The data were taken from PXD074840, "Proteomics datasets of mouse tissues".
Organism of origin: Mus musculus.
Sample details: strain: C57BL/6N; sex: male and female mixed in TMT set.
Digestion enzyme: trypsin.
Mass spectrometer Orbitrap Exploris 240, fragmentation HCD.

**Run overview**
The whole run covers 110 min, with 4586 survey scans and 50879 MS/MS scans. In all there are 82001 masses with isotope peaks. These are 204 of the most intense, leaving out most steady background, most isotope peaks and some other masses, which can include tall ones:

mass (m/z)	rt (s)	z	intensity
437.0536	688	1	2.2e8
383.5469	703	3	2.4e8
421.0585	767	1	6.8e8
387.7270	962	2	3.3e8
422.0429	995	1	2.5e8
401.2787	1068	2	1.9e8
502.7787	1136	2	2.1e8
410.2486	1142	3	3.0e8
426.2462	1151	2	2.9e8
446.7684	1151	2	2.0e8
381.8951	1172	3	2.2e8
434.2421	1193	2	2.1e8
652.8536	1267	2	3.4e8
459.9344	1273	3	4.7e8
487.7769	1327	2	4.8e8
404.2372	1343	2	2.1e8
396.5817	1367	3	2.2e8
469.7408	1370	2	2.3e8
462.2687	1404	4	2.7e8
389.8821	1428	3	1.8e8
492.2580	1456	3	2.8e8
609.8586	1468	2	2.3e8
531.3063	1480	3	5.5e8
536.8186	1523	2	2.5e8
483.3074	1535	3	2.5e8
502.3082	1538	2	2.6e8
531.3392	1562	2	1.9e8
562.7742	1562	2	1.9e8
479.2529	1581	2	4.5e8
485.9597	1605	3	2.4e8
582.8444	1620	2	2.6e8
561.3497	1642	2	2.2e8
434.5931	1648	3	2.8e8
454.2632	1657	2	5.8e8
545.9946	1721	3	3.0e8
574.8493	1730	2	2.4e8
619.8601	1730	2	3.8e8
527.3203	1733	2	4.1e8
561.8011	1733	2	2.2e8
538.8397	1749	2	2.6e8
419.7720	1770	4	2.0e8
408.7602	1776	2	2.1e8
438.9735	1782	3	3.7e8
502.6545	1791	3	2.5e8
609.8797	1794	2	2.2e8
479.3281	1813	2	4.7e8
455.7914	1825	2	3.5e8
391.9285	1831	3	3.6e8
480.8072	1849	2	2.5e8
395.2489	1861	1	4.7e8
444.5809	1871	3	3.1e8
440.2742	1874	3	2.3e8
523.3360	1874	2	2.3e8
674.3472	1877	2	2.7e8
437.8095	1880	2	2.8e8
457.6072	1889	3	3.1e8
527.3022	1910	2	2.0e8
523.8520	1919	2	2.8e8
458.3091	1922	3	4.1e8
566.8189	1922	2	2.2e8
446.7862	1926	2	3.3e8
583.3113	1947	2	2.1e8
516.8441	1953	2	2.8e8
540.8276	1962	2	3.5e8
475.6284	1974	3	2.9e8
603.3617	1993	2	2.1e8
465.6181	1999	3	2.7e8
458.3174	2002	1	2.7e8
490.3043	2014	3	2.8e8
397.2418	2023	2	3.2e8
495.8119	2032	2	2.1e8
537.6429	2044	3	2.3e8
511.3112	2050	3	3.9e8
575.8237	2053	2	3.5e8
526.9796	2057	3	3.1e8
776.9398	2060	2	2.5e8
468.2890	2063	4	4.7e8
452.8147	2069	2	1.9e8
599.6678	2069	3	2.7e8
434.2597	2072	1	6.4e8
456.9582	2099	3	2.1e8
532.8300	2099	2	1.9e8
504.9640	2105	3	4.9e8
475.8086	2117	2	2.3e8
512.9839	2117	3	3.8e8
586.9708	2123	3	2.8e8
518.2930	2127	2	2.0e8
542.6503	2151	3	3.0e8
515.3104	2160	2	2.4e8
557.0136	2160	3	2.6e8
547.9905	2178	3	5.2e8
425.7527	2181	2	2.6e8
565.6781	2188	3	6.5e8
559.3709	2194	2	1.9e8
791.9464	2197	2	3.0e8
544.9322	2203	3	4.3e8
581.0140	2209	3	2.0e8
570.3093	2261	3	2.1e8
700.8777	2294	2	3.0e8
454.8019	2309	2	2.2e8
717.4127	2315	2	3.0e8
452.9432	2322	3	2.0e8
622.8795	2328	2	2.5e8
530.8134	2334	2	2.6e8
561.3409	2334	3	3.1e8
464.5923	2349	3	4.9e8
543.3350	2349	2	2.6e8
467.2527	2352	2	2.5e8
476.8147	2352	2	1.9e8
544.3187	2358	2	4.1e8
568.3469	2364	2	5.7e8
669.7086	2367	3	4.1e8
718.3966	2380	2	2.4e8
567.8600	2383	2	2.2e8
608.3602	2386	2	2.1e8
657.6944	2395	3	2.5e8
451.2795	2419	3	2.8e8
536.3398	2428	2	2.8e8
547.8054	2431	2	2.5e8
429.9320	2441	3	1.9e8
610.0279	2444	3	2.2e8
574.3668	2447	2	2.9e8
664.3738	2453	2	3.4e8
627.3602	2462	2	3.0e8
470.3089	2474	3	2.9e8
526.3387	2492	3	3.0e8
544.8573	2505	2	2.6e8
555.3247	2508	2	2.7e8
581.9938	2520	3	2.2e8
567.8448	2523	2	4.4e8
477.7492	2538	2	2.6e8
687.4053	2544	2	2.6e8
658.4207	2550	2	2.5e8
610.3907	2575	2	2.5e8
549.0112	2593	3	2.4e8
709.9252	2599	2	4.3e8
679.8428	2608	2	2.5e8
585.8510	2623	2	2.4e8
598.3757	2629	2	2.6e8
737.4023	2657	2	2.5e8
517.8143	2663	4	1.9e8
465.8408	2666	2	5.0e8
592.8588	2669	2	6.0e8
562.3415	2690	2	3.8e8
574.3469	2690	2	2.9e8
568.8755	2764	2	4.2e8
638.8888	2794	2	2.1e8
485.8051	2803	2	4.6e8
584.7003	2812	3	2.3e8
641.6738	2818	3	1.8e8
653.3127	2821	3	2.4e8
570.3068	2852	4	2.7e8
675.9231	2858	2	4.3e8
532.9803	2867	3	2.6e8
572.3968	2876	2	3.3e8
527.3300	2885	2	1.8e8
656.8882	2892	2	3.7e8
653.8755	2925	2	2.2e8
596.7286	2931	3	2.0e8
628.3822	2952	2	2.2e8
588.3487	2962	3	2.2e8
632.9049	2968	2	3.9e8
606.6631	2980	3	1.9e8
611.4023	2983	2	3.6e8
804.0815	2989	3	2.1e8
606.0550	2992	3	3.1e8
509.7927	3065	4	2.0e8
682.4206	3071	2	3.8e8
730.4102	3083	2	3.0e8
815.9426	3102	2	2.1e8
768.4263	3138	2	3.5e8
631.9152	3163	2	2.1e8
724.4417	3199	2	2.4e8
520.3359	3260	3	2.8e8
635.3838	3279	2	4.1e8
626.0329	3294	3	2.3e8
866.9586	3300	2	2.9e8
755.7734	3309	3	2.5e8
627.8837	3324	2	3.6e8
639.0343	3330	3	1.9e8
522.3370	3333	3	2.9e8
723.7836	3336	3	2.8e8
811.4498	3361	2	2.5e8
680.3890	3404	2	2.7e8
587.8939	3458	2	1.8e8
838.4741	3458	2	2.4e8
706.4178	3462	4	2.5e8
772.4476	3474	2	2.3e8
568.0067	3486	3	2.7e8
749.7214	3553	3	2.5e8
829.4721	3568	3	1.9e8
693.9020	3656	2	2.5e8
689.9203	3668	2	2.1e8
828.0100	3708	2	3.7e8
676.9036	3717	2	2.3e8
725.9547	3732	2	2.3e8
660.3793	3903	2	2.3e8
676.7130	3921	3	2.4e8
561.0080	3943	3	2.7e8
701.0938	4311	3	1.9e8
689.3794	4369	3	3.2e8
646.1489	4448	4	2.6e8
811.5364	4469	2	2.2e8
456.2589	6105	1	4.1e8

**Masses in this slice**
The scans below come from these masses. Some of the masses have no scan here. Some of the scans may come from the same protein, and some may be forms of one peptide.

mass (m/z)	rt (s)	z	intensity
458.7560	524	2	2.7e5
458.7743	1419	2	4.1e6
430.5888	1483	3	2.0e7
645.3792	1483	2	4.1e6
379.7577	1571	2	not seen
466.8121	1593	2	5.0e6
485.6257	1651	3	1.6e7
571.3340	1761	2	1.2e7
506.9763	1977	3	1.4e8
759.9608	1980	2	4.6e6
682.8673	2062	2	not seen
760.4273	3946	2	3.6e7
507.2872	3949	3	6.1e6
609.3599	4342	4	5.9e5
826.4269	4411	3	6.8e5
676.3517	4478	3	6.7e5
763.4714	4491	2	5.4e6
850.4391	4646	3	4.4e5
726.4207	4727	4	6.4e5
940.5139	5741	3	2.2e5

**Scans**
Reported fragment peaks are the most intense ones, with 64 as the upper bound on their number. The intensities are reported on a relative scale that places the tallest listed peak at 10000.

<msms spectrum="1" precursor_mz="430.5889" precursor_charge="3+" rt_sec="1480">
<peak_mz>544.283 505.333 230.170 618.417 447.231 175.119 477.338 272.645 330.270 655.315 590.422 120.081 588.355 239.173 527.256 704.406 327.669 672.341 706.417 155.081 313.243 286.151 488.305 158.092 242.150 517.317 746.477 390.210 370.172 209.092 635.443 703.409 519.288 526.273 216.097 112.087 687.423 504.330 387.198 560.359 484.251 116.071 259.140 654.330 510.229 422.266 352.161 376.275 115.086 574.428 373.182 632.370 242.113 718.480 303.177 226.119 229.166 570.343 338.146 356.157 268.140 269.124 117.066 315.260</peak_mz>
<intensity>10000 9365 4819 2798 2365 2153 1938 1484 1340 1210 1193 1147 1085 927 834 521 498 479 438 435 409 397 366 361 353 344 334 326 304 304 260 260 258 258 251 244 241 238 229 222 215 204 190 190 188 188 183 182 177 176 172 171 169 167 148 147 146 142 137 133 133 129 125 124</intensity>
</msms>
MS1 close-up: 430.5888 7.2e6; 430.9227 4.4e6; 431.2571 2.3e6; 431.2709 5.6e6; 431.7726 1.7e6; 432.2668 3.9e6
Peptide: K[TMT6plex]FLQPGSQR
Confidence: 95%
Annotation:
112.087: immonium R-NH3
120.081: immonium F
155.081: int PG
158.092: y1-NH3+
175.119: y1+
216.097: int SQ
226.119: int QP
230.170: whole tag
242.113: int PGS
242.150: int LQ
272.645: y5++
286.151: y2-NH3+
303.177: y2+
327.669: y6-H2O++
330.270: a1+
370.172: int QPGS
373.182: y3-NH3+
390.210: y3+
422.266: b5++
447.231: y4+
477.338: a2+
488.305: b2-NH3+
505.333: b2+
526.273: y5-H2O+
527.256: y5-NH3+
544.283: y5+
590.422: a3+
618.417: b3+
654.330: y6-H2O+
655.315: y6-NH3+
672.341: y6+
718.480: a4+
746.477: b4+

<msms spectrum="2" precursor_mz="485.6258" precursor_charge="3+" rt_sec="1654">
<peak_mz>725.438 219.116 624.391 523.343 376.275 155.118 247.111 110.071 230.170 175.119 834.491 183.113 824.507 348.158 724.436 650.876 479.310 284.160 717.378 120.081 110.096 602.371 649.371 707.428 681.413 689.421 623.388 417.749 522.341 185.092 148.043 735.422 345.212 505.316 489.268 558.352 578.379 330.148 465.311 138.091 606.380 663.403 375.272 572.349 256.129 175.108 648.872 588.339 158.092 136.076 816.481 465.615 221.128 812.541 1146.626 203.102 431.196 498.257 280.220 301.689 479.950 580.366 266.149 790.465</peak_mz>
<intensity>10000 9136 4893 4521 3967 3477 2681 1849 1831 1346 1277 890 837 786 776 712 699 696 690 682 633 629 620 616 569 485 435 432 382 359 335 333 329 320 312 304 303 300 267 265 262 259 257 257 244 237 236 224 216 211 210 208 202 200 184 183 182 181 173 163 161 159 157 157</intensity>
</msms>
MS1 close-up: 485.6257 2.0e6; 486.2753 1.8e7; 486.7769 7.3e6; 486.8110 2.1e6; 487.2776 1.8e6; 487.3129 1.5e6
Peptide: [TMT6plex]-K[TMT6plex]IQEWHR
Confidence: 90%
Annotation:
110.071: immonium H
158.092: y1-NH3+
175.119: y1+
230.170: whole tag
479.310: b4++
479.950: precursor-NH3+++
498.257: y3+
572.349: b5++

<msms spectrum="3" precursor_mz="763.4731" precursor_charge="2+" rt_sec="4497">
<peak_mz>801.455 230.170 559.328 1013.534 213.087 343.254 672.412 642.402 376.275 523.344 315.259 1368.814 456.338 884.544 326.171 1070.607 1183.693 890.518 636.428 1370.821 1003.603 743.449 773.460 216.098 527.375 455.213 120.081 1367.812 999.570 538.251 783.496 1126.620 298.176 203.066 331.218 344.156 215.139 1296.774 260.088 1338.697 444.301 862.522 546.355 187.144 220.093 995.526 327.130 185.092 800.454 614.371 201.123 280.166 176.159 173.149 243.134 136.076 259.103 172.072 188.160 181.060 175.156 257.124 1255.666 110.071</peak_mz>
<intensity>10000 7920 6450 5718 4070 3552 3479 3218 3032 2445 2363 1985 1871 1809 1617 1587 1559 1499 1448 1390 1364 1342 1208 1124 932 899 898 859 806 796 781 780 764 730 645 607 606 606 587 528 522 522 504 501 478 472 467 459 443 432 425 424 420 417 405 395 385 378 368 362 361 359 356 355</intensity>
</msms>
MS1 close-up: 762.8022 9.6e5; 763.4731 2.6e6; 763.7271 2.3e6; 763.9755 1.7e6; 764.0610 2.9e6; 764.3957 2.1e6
Peptide: [TMT6plex]-IIADTFLFK[TMT6plex]
Confidence: 99%
Annotation:
120.081: immonium F
230.170: whole tag
315.259: a1+
343.254: b1+
376.275: y1+
456.338: b2+
523.344: y2+
527.375: b3+
636.428: y3+
642.402: b4+
743.449: b5+
783.496: y4+
862.522: a6+
884.544: y5+
890.518: b6+
999.570: y6+
1003.603: b7+
1070.607: y7+
1183.693: y8+
Likely interfering peptide: [TMT6plex]-TIDIEPDIETLLSQQSGNS/3 at m/z 763.73, with y2+ 220.093, b2+ 444.301, b3+ 559.328, b4+ 672.412, b5+ 801.455, b7+ 1013.534, b8+ 1126.620, b9+ 1255.666

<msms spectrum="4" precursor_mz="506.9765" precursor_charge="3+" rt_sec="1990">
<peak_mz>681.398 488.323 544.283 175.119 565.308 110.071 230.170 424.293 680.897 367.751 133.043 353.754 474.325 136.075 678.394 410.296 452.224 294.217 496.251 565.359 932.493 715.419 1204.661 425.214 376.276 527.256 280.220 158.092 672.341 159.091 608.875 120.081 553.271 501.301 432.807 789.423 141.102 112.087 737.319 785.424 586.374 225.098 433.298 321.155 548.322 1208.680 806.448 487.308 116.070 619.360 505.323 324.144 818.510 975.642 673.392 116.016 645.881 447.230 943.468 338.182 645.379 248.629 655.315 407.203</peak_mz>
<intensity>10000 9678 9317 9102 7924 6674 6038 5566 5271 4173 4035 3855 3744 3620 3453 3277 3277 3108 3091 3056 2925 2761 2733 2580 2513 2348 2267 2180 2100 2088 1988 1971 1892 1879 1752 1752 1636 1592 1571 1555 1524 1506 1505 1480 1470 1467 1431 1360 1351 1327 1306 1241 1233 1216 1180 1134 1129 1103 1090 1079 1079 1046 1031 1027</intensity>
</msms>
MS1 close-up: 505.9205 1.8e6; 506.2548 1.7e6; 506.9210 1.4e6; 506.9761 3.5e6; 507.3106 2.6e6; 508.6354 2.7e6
Against scan 1, the neutral mass is about 229.16 Da heavier. Recurring here: scan 1's y1+, y4+, y5+ and y6+. Moved by the same mass: scan 1's b4+ to 975.642.
Peptide: [TMT6plex]-K[TMT6plex]FLQPGSQR
Confidence: 99%
Annotation:
112.087: immonium R-NH3
120.081: immonium F
158.092: y1-NH3+
175.119: y1+
230.170: whole tag
294.217: b1++
367.751: b2++
424.293: b3++
447.230: y4+
488.323: b4++
501.301: precursor-NH3+++
527.256: y5-NH3+
544.283: y5+
565.359: b6++
608.875: b7++
655.315: y6-NH3+
672.341: y6+
785.424: y7+
932.493: y8+
975.642: b4+

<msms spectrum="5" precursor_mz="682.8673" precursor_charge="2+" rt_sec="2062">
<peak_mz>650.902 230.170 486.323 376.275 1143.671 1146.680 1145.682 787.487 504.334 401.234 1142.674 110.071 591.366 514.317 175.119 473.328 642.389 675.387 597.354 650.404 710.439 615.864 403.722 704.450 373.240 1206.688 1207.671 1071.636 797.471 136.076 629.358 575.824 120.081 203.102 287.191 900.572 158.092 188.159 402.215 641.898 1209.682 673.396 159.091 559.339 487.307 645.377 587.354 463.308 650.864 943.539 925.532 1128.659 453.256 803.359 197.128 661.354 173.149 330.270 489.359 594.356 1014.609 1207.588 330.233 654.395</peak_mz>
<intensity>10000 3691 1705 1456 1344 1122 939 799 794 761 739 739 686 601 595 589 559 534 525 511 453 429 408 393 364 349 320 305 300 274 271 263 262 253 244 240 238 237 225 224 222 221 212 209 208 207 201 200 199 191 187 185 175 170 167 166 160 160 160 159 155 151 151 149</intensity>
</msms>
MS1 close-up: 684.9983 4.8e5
Peptide: [TMT6plex]-SYC[Carbamidomethyl]YVSK[TMT6plex]
Confidence: 90%
Annotation:
136.076: immonium Y
230.170: whole tag
376.275: y1+
463.308: y2+
803.359: b4+

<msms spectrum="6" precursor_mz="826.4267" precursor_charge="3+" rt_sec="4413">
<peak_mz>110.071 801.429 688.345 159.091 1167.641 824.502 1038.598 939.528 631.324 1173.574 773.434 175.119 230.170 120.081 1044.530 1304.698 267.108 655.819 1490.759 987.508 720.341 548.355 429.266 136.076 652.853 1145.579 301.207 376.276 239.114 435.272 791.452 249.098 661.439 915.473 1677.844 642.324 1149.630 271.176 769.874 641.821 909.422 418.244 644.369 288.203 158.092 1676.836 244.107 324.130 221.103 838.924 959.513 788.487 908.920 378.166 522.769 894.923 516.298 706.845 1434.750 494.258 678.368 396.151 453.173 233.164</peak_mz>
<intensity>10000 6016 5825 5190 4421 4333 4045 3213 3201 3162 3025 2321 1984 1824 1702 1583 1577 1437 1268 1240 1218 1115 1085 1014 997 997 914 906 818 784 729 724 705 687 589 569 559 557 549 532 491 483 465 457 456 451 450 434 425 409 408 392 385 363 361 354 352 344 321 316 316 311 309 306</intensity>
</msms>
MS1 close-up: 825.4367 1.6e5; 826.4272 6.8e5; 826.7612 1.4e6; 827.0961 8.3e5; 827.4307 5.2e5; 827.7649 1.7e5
Peptide: [TMT6plex]-AQSDGIWGEHEVDYILFLR
Confidence: 99%
Annotation:
110.071: immonium H
120.081: immonium F
136.076: immonium Y
158.092: y1-NH3+
159.091: immonium W
175.119: y1+
230.170: whole tag
239.114: int EH-CO
244.107: int WG
249.098: int EH-H2O
267.108: int EH
271.176: y2-NH3+
288.203: y2+
301.207: b1+
324.130: int GEH
378.166: int VDY
396.151: int EHE
418.244: y3-NH3+
429.266: b2+
435.272: y3+
453.173: int GEHE
516.298: b3+
548.355: y4+
631.324: b4+
652.853: y10++
655.819: b10++
661.439: y5+
688.345: b5+
720.341: b11++
769.874: b12++
773.434: a6+
801.429: b6+
824.502: y6+
838.924: y13++
908.920: b14++
909.422: b14++ iso1
939.528: y7+
959.513: a7+
987.508: b7+
1038.598: y8+
1044.530: b8+
1145.579: a9+
1149.630: y9-H2O+
1167.641: y9+
1173.574: b9+
1304.698: y10+
1490.759: y12+
1676.836: y13+
1677.844: y13+ iso1

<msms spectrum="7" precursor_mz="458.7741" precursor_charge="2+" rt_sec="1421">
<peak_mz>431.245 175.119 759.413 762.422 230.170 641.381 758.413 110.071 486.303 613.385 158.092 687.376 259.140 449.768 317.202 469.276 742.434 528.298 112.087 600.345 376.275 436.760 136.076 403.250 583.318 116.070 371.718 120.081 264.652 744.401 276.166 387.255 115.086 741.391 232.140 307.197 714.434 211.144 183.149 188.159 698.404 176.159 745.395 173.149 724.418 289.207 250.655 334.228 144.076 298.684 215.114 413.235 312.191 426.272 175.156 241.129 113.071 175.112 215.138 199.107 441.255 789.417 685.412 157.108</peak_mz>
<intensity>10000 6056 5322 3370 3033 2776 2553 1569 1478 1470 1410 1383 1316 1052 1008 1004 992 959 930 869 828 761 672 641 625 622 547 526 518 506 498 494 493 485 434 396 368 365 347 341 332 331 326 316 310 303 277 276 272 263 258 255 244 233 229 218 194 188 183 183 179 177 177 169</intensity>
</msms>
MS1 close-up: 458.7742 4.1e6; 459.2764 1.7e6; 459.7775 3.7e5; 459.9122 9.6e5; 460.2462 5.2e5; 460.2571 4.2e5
Peptide: [TMT6plex]-SGGPITR
Confidence: 95%
Annotation:
112.087: immonium R-NH3
157.108: y1-H2O+
158.092: y1-NH3+
175.119: y1+
183.149: int PI-CO
211.144: int PI
215.138: int IT
230.170: whole tag
259.140: y2-NH3+
276.166: y2+
289.207: a1+
312.191: int PIT
317.202: b1+
403.250: a3+
413.235: b3-H2O+
431.245: b3+
449.768: precursor-H2O++
469.276: y4-NH3+
486.303: y4+
528.298: b4+
583.318: y6-NH3+
600.345: y6+
613.385: a5+
641.381: b5+
714.434: a6+
724.418: b6-H2O+
742.434: b6+

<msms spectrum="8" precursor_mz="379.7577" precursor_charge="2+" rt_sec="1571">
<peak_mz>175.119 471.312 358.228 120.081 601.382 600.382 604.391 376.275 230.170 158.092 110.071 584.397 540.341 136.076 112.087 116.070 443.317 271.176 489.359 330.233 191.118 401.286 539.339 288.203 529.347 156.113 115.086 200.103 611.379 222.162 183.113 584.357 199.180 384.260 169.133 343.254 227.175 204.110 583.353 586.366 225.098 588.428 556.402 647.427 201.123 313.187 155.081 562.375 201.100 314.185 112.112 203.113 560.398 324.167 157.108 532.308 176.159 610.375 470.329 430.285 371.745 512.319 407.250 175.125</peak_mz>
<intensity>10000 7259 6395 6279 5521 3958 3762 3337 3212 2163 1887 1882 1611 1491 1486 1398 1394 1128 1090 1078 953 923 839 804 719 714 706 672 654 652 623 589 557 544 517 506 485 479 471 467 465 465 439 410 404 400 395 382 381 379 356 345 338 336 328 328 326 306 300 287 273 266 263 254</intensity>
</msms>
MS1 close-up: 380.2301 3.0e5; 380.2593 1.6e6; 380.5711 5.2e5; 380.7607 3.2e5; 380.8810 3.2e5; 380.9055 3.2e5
Peptide: unidentified

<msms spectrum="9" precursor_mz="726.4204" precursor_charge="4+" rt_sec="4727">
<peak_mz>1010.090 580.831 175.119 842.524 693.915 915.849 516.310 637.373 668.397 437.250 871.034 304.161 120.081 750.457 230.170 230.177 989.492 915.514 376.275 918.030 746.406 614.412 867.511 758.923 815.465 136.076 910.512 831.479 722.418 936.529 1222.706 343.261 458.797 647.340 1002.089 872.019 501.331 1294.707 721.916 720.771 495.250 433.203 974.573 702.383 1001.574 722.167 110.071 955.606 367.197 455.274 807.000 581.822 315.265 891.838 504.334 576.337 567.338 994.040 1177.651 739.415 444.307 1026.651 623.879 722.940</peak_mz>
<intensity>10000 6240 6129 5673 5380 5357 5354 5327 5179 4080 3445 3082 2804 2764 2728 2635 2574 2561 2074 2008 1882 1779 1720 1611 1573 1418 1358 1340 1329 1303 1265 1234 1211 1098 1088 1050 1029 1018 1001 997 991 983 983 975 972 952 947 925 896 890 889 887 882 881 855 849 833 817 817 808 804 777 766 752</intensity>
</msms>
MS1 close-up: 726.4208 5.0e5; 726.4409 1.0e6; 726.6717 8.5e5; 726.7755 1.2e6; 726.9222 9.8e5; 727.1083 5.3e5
Peptide: [TMT6plex]-SK[TMT6plex]LEDEILLLEEK[TMT6plex]LEEER
Confidence: 99%
Annotation:
175.119: y1+
230.170: whole tag
304.161: y2+
433.203: y3+
458.797: b4++
516.310: b5++
580.831: b6++
637.373: b7++
693.915: b8++
702.383: y9++
721.916: precursor-H2O++++
722.167: precursor-NH3++++
722.418: precursor-NH3++++ iso1
750.457: b9++
758.923: y10++
807.000: b10++
815.465: y11++
936.529: y13++
994.040: y14++

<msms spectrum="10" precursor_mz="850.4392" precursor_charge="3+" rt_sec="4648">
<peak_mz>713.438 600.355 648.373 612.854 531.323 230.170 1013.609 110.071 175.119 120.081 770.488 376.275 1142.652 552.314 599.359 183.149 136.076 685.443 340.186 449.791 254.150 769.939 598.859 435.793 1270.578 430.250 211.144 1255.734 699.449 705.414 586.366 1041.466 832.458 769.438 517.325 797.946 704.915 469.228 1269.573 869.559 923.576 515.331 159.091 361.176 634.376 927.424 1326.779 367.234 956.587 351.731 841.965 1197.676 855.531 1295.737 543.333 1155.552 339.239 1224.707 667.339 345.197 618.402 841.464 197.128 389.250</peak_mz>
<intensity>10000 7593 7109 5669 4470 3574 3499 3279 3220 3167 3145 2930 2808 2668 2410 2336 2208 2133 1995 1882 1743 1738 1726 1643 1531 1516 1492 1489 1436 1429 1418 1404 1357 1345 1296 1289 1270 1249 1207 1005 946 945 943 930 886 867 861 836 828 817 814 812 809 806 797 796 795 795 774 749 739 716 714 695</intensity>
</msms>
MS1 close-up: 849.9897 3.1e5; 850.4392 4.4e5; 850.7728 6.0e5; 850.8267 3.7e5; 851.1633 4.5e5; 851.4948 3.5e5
Peptide: [TMT6plex]-AELGIPLEEVDLNEMDYLTR
Confidence: 99%
Annotation:
136.076: immonium Y
175.119: y1+
230.170: whole tag
340.186: int PLE
389.250: y3+
430.250: b2+
469.228: int PLEE
543.333: b3+
552.314: y4+
600.355: b4+
667.339: y5+
685.443: a5+
713.438: b5+
923.576: b7+
927.424: y7+
1041.466: y8+
1269.573: y10+
1270.578: y10+ iso1
Likely interfering peptide: [TMT6plex]-DK[TMT6plex]PVYYALEGSVAIAGAVIR/3 at m/z 850.83, with y5+ 515.331, y6+ 586.366, y7+ 699.449, y8+ 770.488, y9+ 869.559, y10+ 956.587, y11+ 1013.609, y12+ 1142.652, b6+ 1224.707, y13+ 1255.734, b7+ 1295.737, y14+ 1326.779

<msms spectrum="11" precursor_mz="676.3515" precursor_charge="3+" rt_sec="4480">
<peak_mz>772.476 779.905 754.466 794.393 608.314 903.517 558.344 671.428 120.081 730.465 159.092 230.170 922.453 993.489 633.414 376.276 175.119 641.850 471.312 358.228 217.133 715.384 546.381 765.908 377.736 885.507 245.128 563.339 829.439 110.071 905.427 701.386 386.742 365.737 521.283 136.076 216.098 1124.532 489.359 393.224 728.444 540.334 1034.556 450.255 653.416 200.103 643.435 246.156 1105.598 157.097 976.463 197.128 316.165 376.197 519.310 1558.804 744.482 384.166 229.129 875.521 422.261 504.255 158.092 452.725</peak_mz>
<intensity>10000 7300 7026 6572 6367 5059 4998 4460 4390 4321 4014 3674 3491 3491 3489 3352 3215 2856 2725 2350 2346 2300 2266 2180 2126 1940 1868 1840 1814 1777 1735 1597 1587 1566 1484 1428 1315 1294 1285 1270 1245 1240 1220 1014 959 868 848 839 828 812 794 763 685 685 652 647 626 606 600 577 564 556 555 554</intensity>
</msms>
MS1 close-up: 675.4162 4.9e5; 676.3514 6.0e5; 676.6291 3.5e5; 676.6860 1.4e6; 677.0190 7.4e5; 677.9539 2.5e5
Peptide: [TMT6plex]-QLSLTMMAQWSQFAR
Confidence: 99%
Annotation:
120.081: immonium F
158.092: y1-NH3+
159.092: immonium W
175.119: y1+
200.103: int AQ
216.098: int SQ
229.129: y2-NH3+
230.170: whole tag
246.156: y2+
358.228: b1+
376.197: y3-NH3+
393.224: y3+
452.725: y7-H2O++
471.312: b2+
504.255: y4-NH3+
521.283: y4+
540.334: b3-H2O+
558.344: b3+
608.314: y5+
643.435: a4+
653.416: b4-H2O+
671.428: b4+
744.482: a5+
754.466: b5-H2O+
772.476: b5+
794.393: y6+
875.521: a6+
885.507: b6-H2O+
903.517: b6+
905.427: y7-NH3+
922.453: y7+
976.463: y8-NH3+
993.489: y8+
1034.556: b7+
1105.598: b8+
1124.532: y9+

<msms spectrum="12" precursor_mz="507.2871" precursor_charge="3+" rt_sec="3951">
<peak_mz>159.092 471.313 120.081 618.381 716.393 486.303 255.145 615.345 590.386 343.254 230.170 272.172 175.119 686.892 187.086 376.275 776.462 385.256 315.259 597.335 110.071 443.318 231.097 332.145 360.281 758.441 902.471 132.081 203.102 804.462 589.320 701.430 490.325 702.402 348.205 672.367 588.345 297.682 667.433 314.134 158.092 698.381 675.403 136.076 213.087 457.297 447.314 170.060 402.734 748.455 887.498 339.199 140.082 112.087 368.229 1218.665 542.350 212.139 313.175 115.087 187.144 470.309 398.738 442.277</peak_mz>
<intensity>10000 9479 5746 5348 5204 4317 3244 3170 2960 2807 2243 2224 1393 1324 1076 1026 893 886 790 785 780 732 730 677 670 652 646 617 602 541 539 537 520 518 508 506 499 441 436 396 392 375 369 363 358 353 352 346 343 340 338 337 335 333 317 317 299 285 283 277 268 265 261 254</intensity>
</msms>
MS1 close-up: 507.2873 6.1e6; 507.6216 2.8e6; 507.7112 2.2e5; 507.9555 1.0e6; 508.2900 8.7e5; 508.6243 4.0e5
Peptide: [TMT6plex]-LQFWTETLPR
Confidence: 99%
Annotation:
112.087: immonium R-NH3
120.081: immonium F
158.092: y1-NH3+
159.092: immonium W
175.119: y1+
203.102: int TE-CO
213.087: int TE-H2O
230.170: whole tag
231.097: int TE
255.145: y2-NH3+
272.172: y2+
314.134: int TET-H2O
315.259: a1+
332.145: int TET
343.254: b1+
368.229: y3-NH3+
385.256: y3+
443.318: a2+
471.313: b2+
486.303: y4+
590.386: a3+
597.335: y5-H2O+
615.345: y5+
618.381: b3+
698.381: y6-H2O+
716.393: y6+
776.462: a4+
804.462: b4+
887.498: b5-H2O+
902.471: y7+

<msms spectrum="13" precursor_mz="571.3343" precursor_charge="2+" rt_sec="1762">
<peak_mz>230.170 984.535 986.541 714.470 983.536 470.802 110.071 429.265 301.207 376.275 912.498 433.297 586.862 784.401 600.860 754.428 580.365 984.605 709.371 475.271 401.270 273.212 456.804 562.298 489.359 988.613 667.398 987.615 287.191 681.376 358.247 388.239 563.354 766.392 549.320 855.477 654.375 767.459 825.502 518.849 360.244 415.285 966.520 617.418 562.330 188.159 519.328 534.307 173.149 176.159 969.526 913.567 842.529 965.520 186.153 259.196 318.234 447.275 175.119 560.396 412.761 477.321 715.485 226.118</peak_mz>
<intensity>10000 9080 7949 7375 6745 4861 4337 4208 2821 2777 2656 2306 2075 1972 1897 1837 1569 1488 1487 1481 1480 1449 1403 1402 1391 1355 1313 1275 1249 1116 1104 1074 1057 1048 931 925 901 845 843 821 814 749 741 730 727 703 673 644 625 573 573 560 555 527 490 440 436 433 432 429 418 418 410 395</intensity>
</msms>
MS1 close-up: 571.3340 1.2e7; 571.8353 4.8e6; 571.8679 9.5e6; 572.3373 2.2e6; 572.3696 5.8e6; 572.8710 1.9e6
Peptide: [TMT6plex]-GTSSFGK[TMT6plex]
Confidence: 99%
Annotation:
230.170: whole tag
259.196: a1+
287.191: b1+
360.244: a2+
376.275: y1+
388.239: b2+
415.285: y2-H2O+
433.297: y2+
447.275: a3+
475.271: b3+
534.307: a4+
562.298: b4+
562.330: precursor-H2O++
580.365: y3+
667.398: y4+
681.376: a5+
709.371: b5+
754.428: y5+
766.392: b6+
855.477: y6+
Likely interfering peptide: [TMT6plex]-AQPGALK[TMT6plex]/2 at m/z 571.87, with b2+ 429.265, y2+ 489.359, y3+ 560.396, y4+ 617.418, b5+ 654.375, y5+ 714.470, b6+ 767.459, y6+ 842.529

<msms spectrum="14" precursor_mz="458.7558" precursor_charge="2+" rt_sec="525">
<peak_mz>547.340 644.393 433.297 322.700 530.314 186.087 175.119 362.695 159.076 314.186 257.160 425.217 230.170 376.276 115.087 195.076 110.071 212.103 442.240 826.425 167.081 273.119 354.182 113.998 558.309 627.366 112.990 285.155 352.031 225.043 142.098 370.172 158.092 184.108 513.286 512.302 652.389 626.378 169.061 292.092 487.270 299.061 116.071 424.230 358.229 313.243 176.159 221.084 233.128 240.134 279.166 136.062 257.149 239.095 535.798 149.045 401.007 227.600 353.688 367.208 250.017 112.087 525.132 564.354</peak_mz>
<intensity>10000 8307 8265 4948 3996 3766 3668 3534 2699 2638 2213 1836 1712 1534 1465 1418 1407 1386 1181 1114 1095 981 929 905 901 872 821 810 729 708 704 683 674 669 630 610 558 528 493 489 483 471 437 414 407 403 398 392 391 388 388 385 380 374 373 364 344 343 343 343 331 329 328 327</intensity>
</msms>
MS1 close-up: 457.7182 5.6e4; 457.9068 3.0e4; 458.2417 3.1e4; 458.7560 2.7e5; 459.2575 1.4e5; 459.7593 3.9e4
Peptide: TGNPNGK[TMT6plex]
Confidence: 95%
Annotation:
159.076: b2+
184.108: int NP-CO
212.103: int NP
230.170: whole tag
273.119: b3+
314.186: y4-NH3++
322.700: y4++
370.172: b4+
376.276: y1+
433.297: y2+
530.314: y3-NH3+
547.340: y3+
626.378: y4-H2O+
627.366: y4-NH3+
644.393: y4+

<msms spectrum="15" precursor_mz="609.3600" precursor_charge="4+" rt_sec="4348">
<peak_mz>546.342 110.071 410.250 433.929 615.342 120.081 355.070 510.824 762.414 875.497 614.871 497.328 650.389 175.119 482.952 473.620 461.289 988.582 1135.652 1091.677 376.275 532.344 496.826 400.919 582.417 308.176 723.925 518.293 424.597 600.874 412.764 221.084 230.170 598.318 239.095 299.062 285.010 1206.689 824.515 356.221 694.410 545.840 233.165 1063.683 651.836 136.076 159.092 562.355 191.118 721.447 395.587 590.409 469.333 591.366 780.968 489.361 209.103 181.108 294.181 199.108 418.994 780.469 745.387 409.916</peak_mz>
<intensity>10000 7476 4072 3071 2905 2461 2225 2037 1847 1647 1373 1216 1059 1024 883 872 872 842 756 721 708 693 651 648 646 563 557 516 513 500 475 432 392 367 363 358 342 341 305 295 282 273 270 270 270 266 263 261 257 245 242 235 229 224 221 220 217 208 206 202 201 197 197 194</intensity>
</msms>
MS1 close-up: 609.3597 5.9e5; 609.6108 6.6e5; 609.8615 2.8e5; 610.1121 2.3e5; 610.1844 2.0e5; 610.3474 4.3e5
Peptide: [TMT6plex]-RVPELPVAHAFLLFPTIER
Confidence: 99%
Annotation:
110.071: immonium H
120.081: immonium F
175.119: y1+
181.108: int AH-CO
199.108: int PT
209.103: int AH
230.170: whole tag
308.176: y5++
356.221: b4++
410.250: b9+++
412.764: b5++
433.929: b10+++
461.289: b6++
482.952: b11+++
510.824: b7++
518.293: y4+
546.342: b8++
598.318: y5-NH3+
614.871: b9++
615.342: y5+
650.389: b10++
694.410: b4-NH3+
723.925: b11++
745.387: y6-NH3+
762.414: y6+
780.469: b12++
780.968: b12++ iso1
824.515: b5+
875.497: y7+
988.582: y8+
1063.683: a8+
1091.677: b8+
1135.652: y9+
1206.689: y10+

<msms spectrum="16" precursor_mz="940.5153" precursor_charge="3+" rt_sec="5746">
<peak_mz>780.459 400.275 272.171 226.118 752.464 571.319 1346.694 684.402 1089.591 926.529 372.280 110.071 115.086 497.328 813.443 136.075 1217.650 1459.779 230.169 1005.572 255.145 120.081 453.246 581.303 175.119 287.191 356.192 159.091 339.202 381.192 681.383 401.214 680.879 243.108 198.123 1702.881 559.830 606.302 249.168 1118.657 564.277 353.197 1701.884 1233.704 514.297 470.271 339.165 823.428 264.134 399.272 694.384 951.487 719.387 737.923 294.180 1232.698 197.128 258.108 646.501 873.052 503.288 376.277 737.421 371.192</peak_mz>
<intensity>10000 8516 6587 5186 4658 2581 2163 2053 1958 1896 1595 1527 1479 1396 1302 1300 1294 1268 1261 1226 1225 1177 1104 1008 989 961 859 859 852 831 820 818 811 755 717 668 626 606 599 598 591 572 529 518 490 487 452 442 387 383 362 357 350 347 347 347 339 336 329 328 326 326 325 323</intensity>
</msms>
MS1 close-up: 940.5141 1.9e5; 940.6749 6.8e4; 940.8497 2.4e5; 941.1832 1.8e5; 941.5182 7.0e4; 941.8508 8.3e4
Peptide: [TMT6plex]-GLPPWPQLNQLEQYLEIGLEPR
Confidence: 99%
Annotation:
136.075: immonium Y
159.091: immonium W
175.119: y1+
198.123: int PQ-CO
226.118: int PQ
230.169: whole tag
243.108: int NQ
255.145: y2-NH3+
258.108: int EQ
272.171: y2+
287.191: b1+
339.202: int PQL
356.192: int QLN
371.192: int QLE
372.280: a2+
381.192: int PPW
400.275: b2+
401.214: y3+
453.246: int PQLN
497.328: b3+
514.297: y4+
571.319: y5+
581.303: int PQLNQ
606.302: int PPWPQ
684.402: y6+
694.384: int PQLNQL
719.387: int PPWPQL
752.464: a5+
780.459: b5+
813.443: y7+
926.529: y8+
1005.572: b7+
1089.591: y9+
1118.657: b8+
1217.650: y10+
1232.698: b9+
1233.704: b9+ iso1
1346.694: y11+
1459.779: y12+
1701.884: y14+
1702.881: y14+ iso1

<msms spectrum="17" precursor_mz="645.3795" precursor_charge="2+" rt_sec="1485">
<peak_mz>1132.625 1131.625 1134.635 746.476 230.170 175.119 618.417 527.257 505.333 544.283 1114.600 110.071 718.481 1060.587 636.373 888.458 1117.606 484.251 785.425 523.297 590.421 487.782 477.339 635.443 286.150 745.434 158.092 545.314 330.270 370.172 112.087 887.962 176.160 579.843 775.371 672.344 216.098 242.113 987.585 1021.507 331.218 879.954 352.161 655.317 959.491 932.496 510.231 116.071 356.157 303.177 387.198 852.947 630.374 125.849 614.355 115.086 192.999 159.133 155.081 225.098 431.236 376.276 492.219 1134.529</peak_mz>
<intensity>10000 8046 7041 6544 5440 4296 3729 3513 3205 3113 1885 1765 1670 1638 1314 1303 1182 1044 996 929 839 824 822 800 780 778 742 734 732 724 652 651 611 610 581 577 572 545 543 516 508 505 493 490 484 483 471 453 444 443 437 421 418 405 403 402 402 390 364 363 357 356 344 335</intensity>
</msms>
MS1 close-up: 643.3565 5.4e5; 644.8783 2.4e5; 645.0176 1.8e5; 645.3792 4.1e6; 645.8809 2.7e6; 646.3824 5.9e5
Same neutral mass as scan 1, at another charge and at about the same time. Shared peaks include that scan's b2+, b3+, b4+, y1+, y2+, y5+ and y6+.
Peptide: K[TMT6plex]FLQPGSQR
Confidence: 70%
Next best: [TMT6plex]-KFLQPGSQR (20%)
Localization is not certain.
Annotation (top candidate):
112.087: immonium R-NH3
158.092: y1-NH3+
175.119: y1+
230.170: whole tag
242.113: int PGS
286.150: y2-NH3+
303.177: y2+
330.270: a1+
370.172: int QPGS
477.339: a2+
505.333: b2+
527.257: y5-NH3+
544.283: y5+
590.421: a3+
618.417: b3+
636.373: precursor-H2O++
655.317: y6-NH3+
672.344: y6+
718.481: a4+
746.476: b4+
785.425: y7+
932.496: y8+
987.585: b7+

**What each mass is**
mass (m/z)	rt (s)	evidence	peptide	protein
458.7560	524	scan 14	TGNPNGK[TMT6plex]	Ces3a (or a close relative)
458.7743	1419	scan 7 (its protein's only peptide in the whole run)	[TMT6plex]-SGGPITR	Prdm2 (rests on one peptide)
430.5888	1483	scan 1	K[TMT6plex]FLQPGSQR	Gsta1 (or a close relative)
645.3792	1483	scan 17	K[TMT6plex]FLQPGSQR (site uncertain)	Gsta1 (or a close relative)
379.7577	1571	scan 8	unassigned	-
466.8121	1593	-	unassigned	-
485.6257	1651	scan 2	[TMT6plex]-K[TMT6plex]IQEWHR	Ces3a (or a close relative)
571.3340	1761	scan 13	[TMT6plex]-GTSSFGK[TMT6plex]	Rpl37
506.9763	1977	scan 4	[TMT6plex]-K[TMT6plex]FLQPGSQR	Gsta1 (or a close relative)
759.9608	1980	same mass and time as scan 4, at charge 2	[TMT6plex]-K[TMT6plex]FLQPGSQR	Gsta1 (or a close relative)
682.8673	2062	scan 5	[TMT6plex]-SYC[Carbamidomethyl]YVSK[TMT6plex]	Idi1
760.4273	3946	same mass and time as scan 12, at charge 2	[TMT6plex]-LQFWTETLPR	Ces3a (or a close relative)
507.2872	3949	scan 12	[TMT6plex]-LQFWTETLPR	Ces3a (or a close relative)
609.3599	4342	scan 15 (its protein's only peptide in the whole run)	[TMT6plex]-RVPELPVAHAFLLFPTIER	Ldah (rests on one peptide)
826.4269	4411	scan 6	[TMT6plex]-AQSDGIWGEHEVDYILFLR	Idi1
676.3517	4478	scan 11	[TMT6plex]-QLSLTMMAQWSQFAR	Ces3a (or a close relative)
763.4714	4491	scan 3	[TMT6plex]-IIADTFLFK[TMT6plex]	Idi1
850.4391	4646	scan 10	[TMT6plex]-AELGIPLEEVDLNEMDYLTR	Idi1
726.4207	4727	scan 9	[TMT6plex]-SK[TMT6plex]LEDEILLLEEK[TMT6plex]LEEER	Mia2
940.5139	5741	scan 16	[TMT6plex]-GLPPWPQLNQLEQYLEIGLEPR	Ces3a

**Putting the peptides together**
- Scans 2, 11, 12, 14 and 16: 5 peptides of Carboxylesterase 3A (Ces3a, Q63880). These scans cover residues 491-534 and 544-560 of its 571 residues. 4 of the peptides could also come from a close relative.
- Scans 3, 5, 6 and 10: 4 peptides of Isopentenyl-diphosphate Delta-isomerase 1 (Idi1, P58044). These scans cover residues 114-133, 138-156, 170-176 and 199-207 of its 227 residues.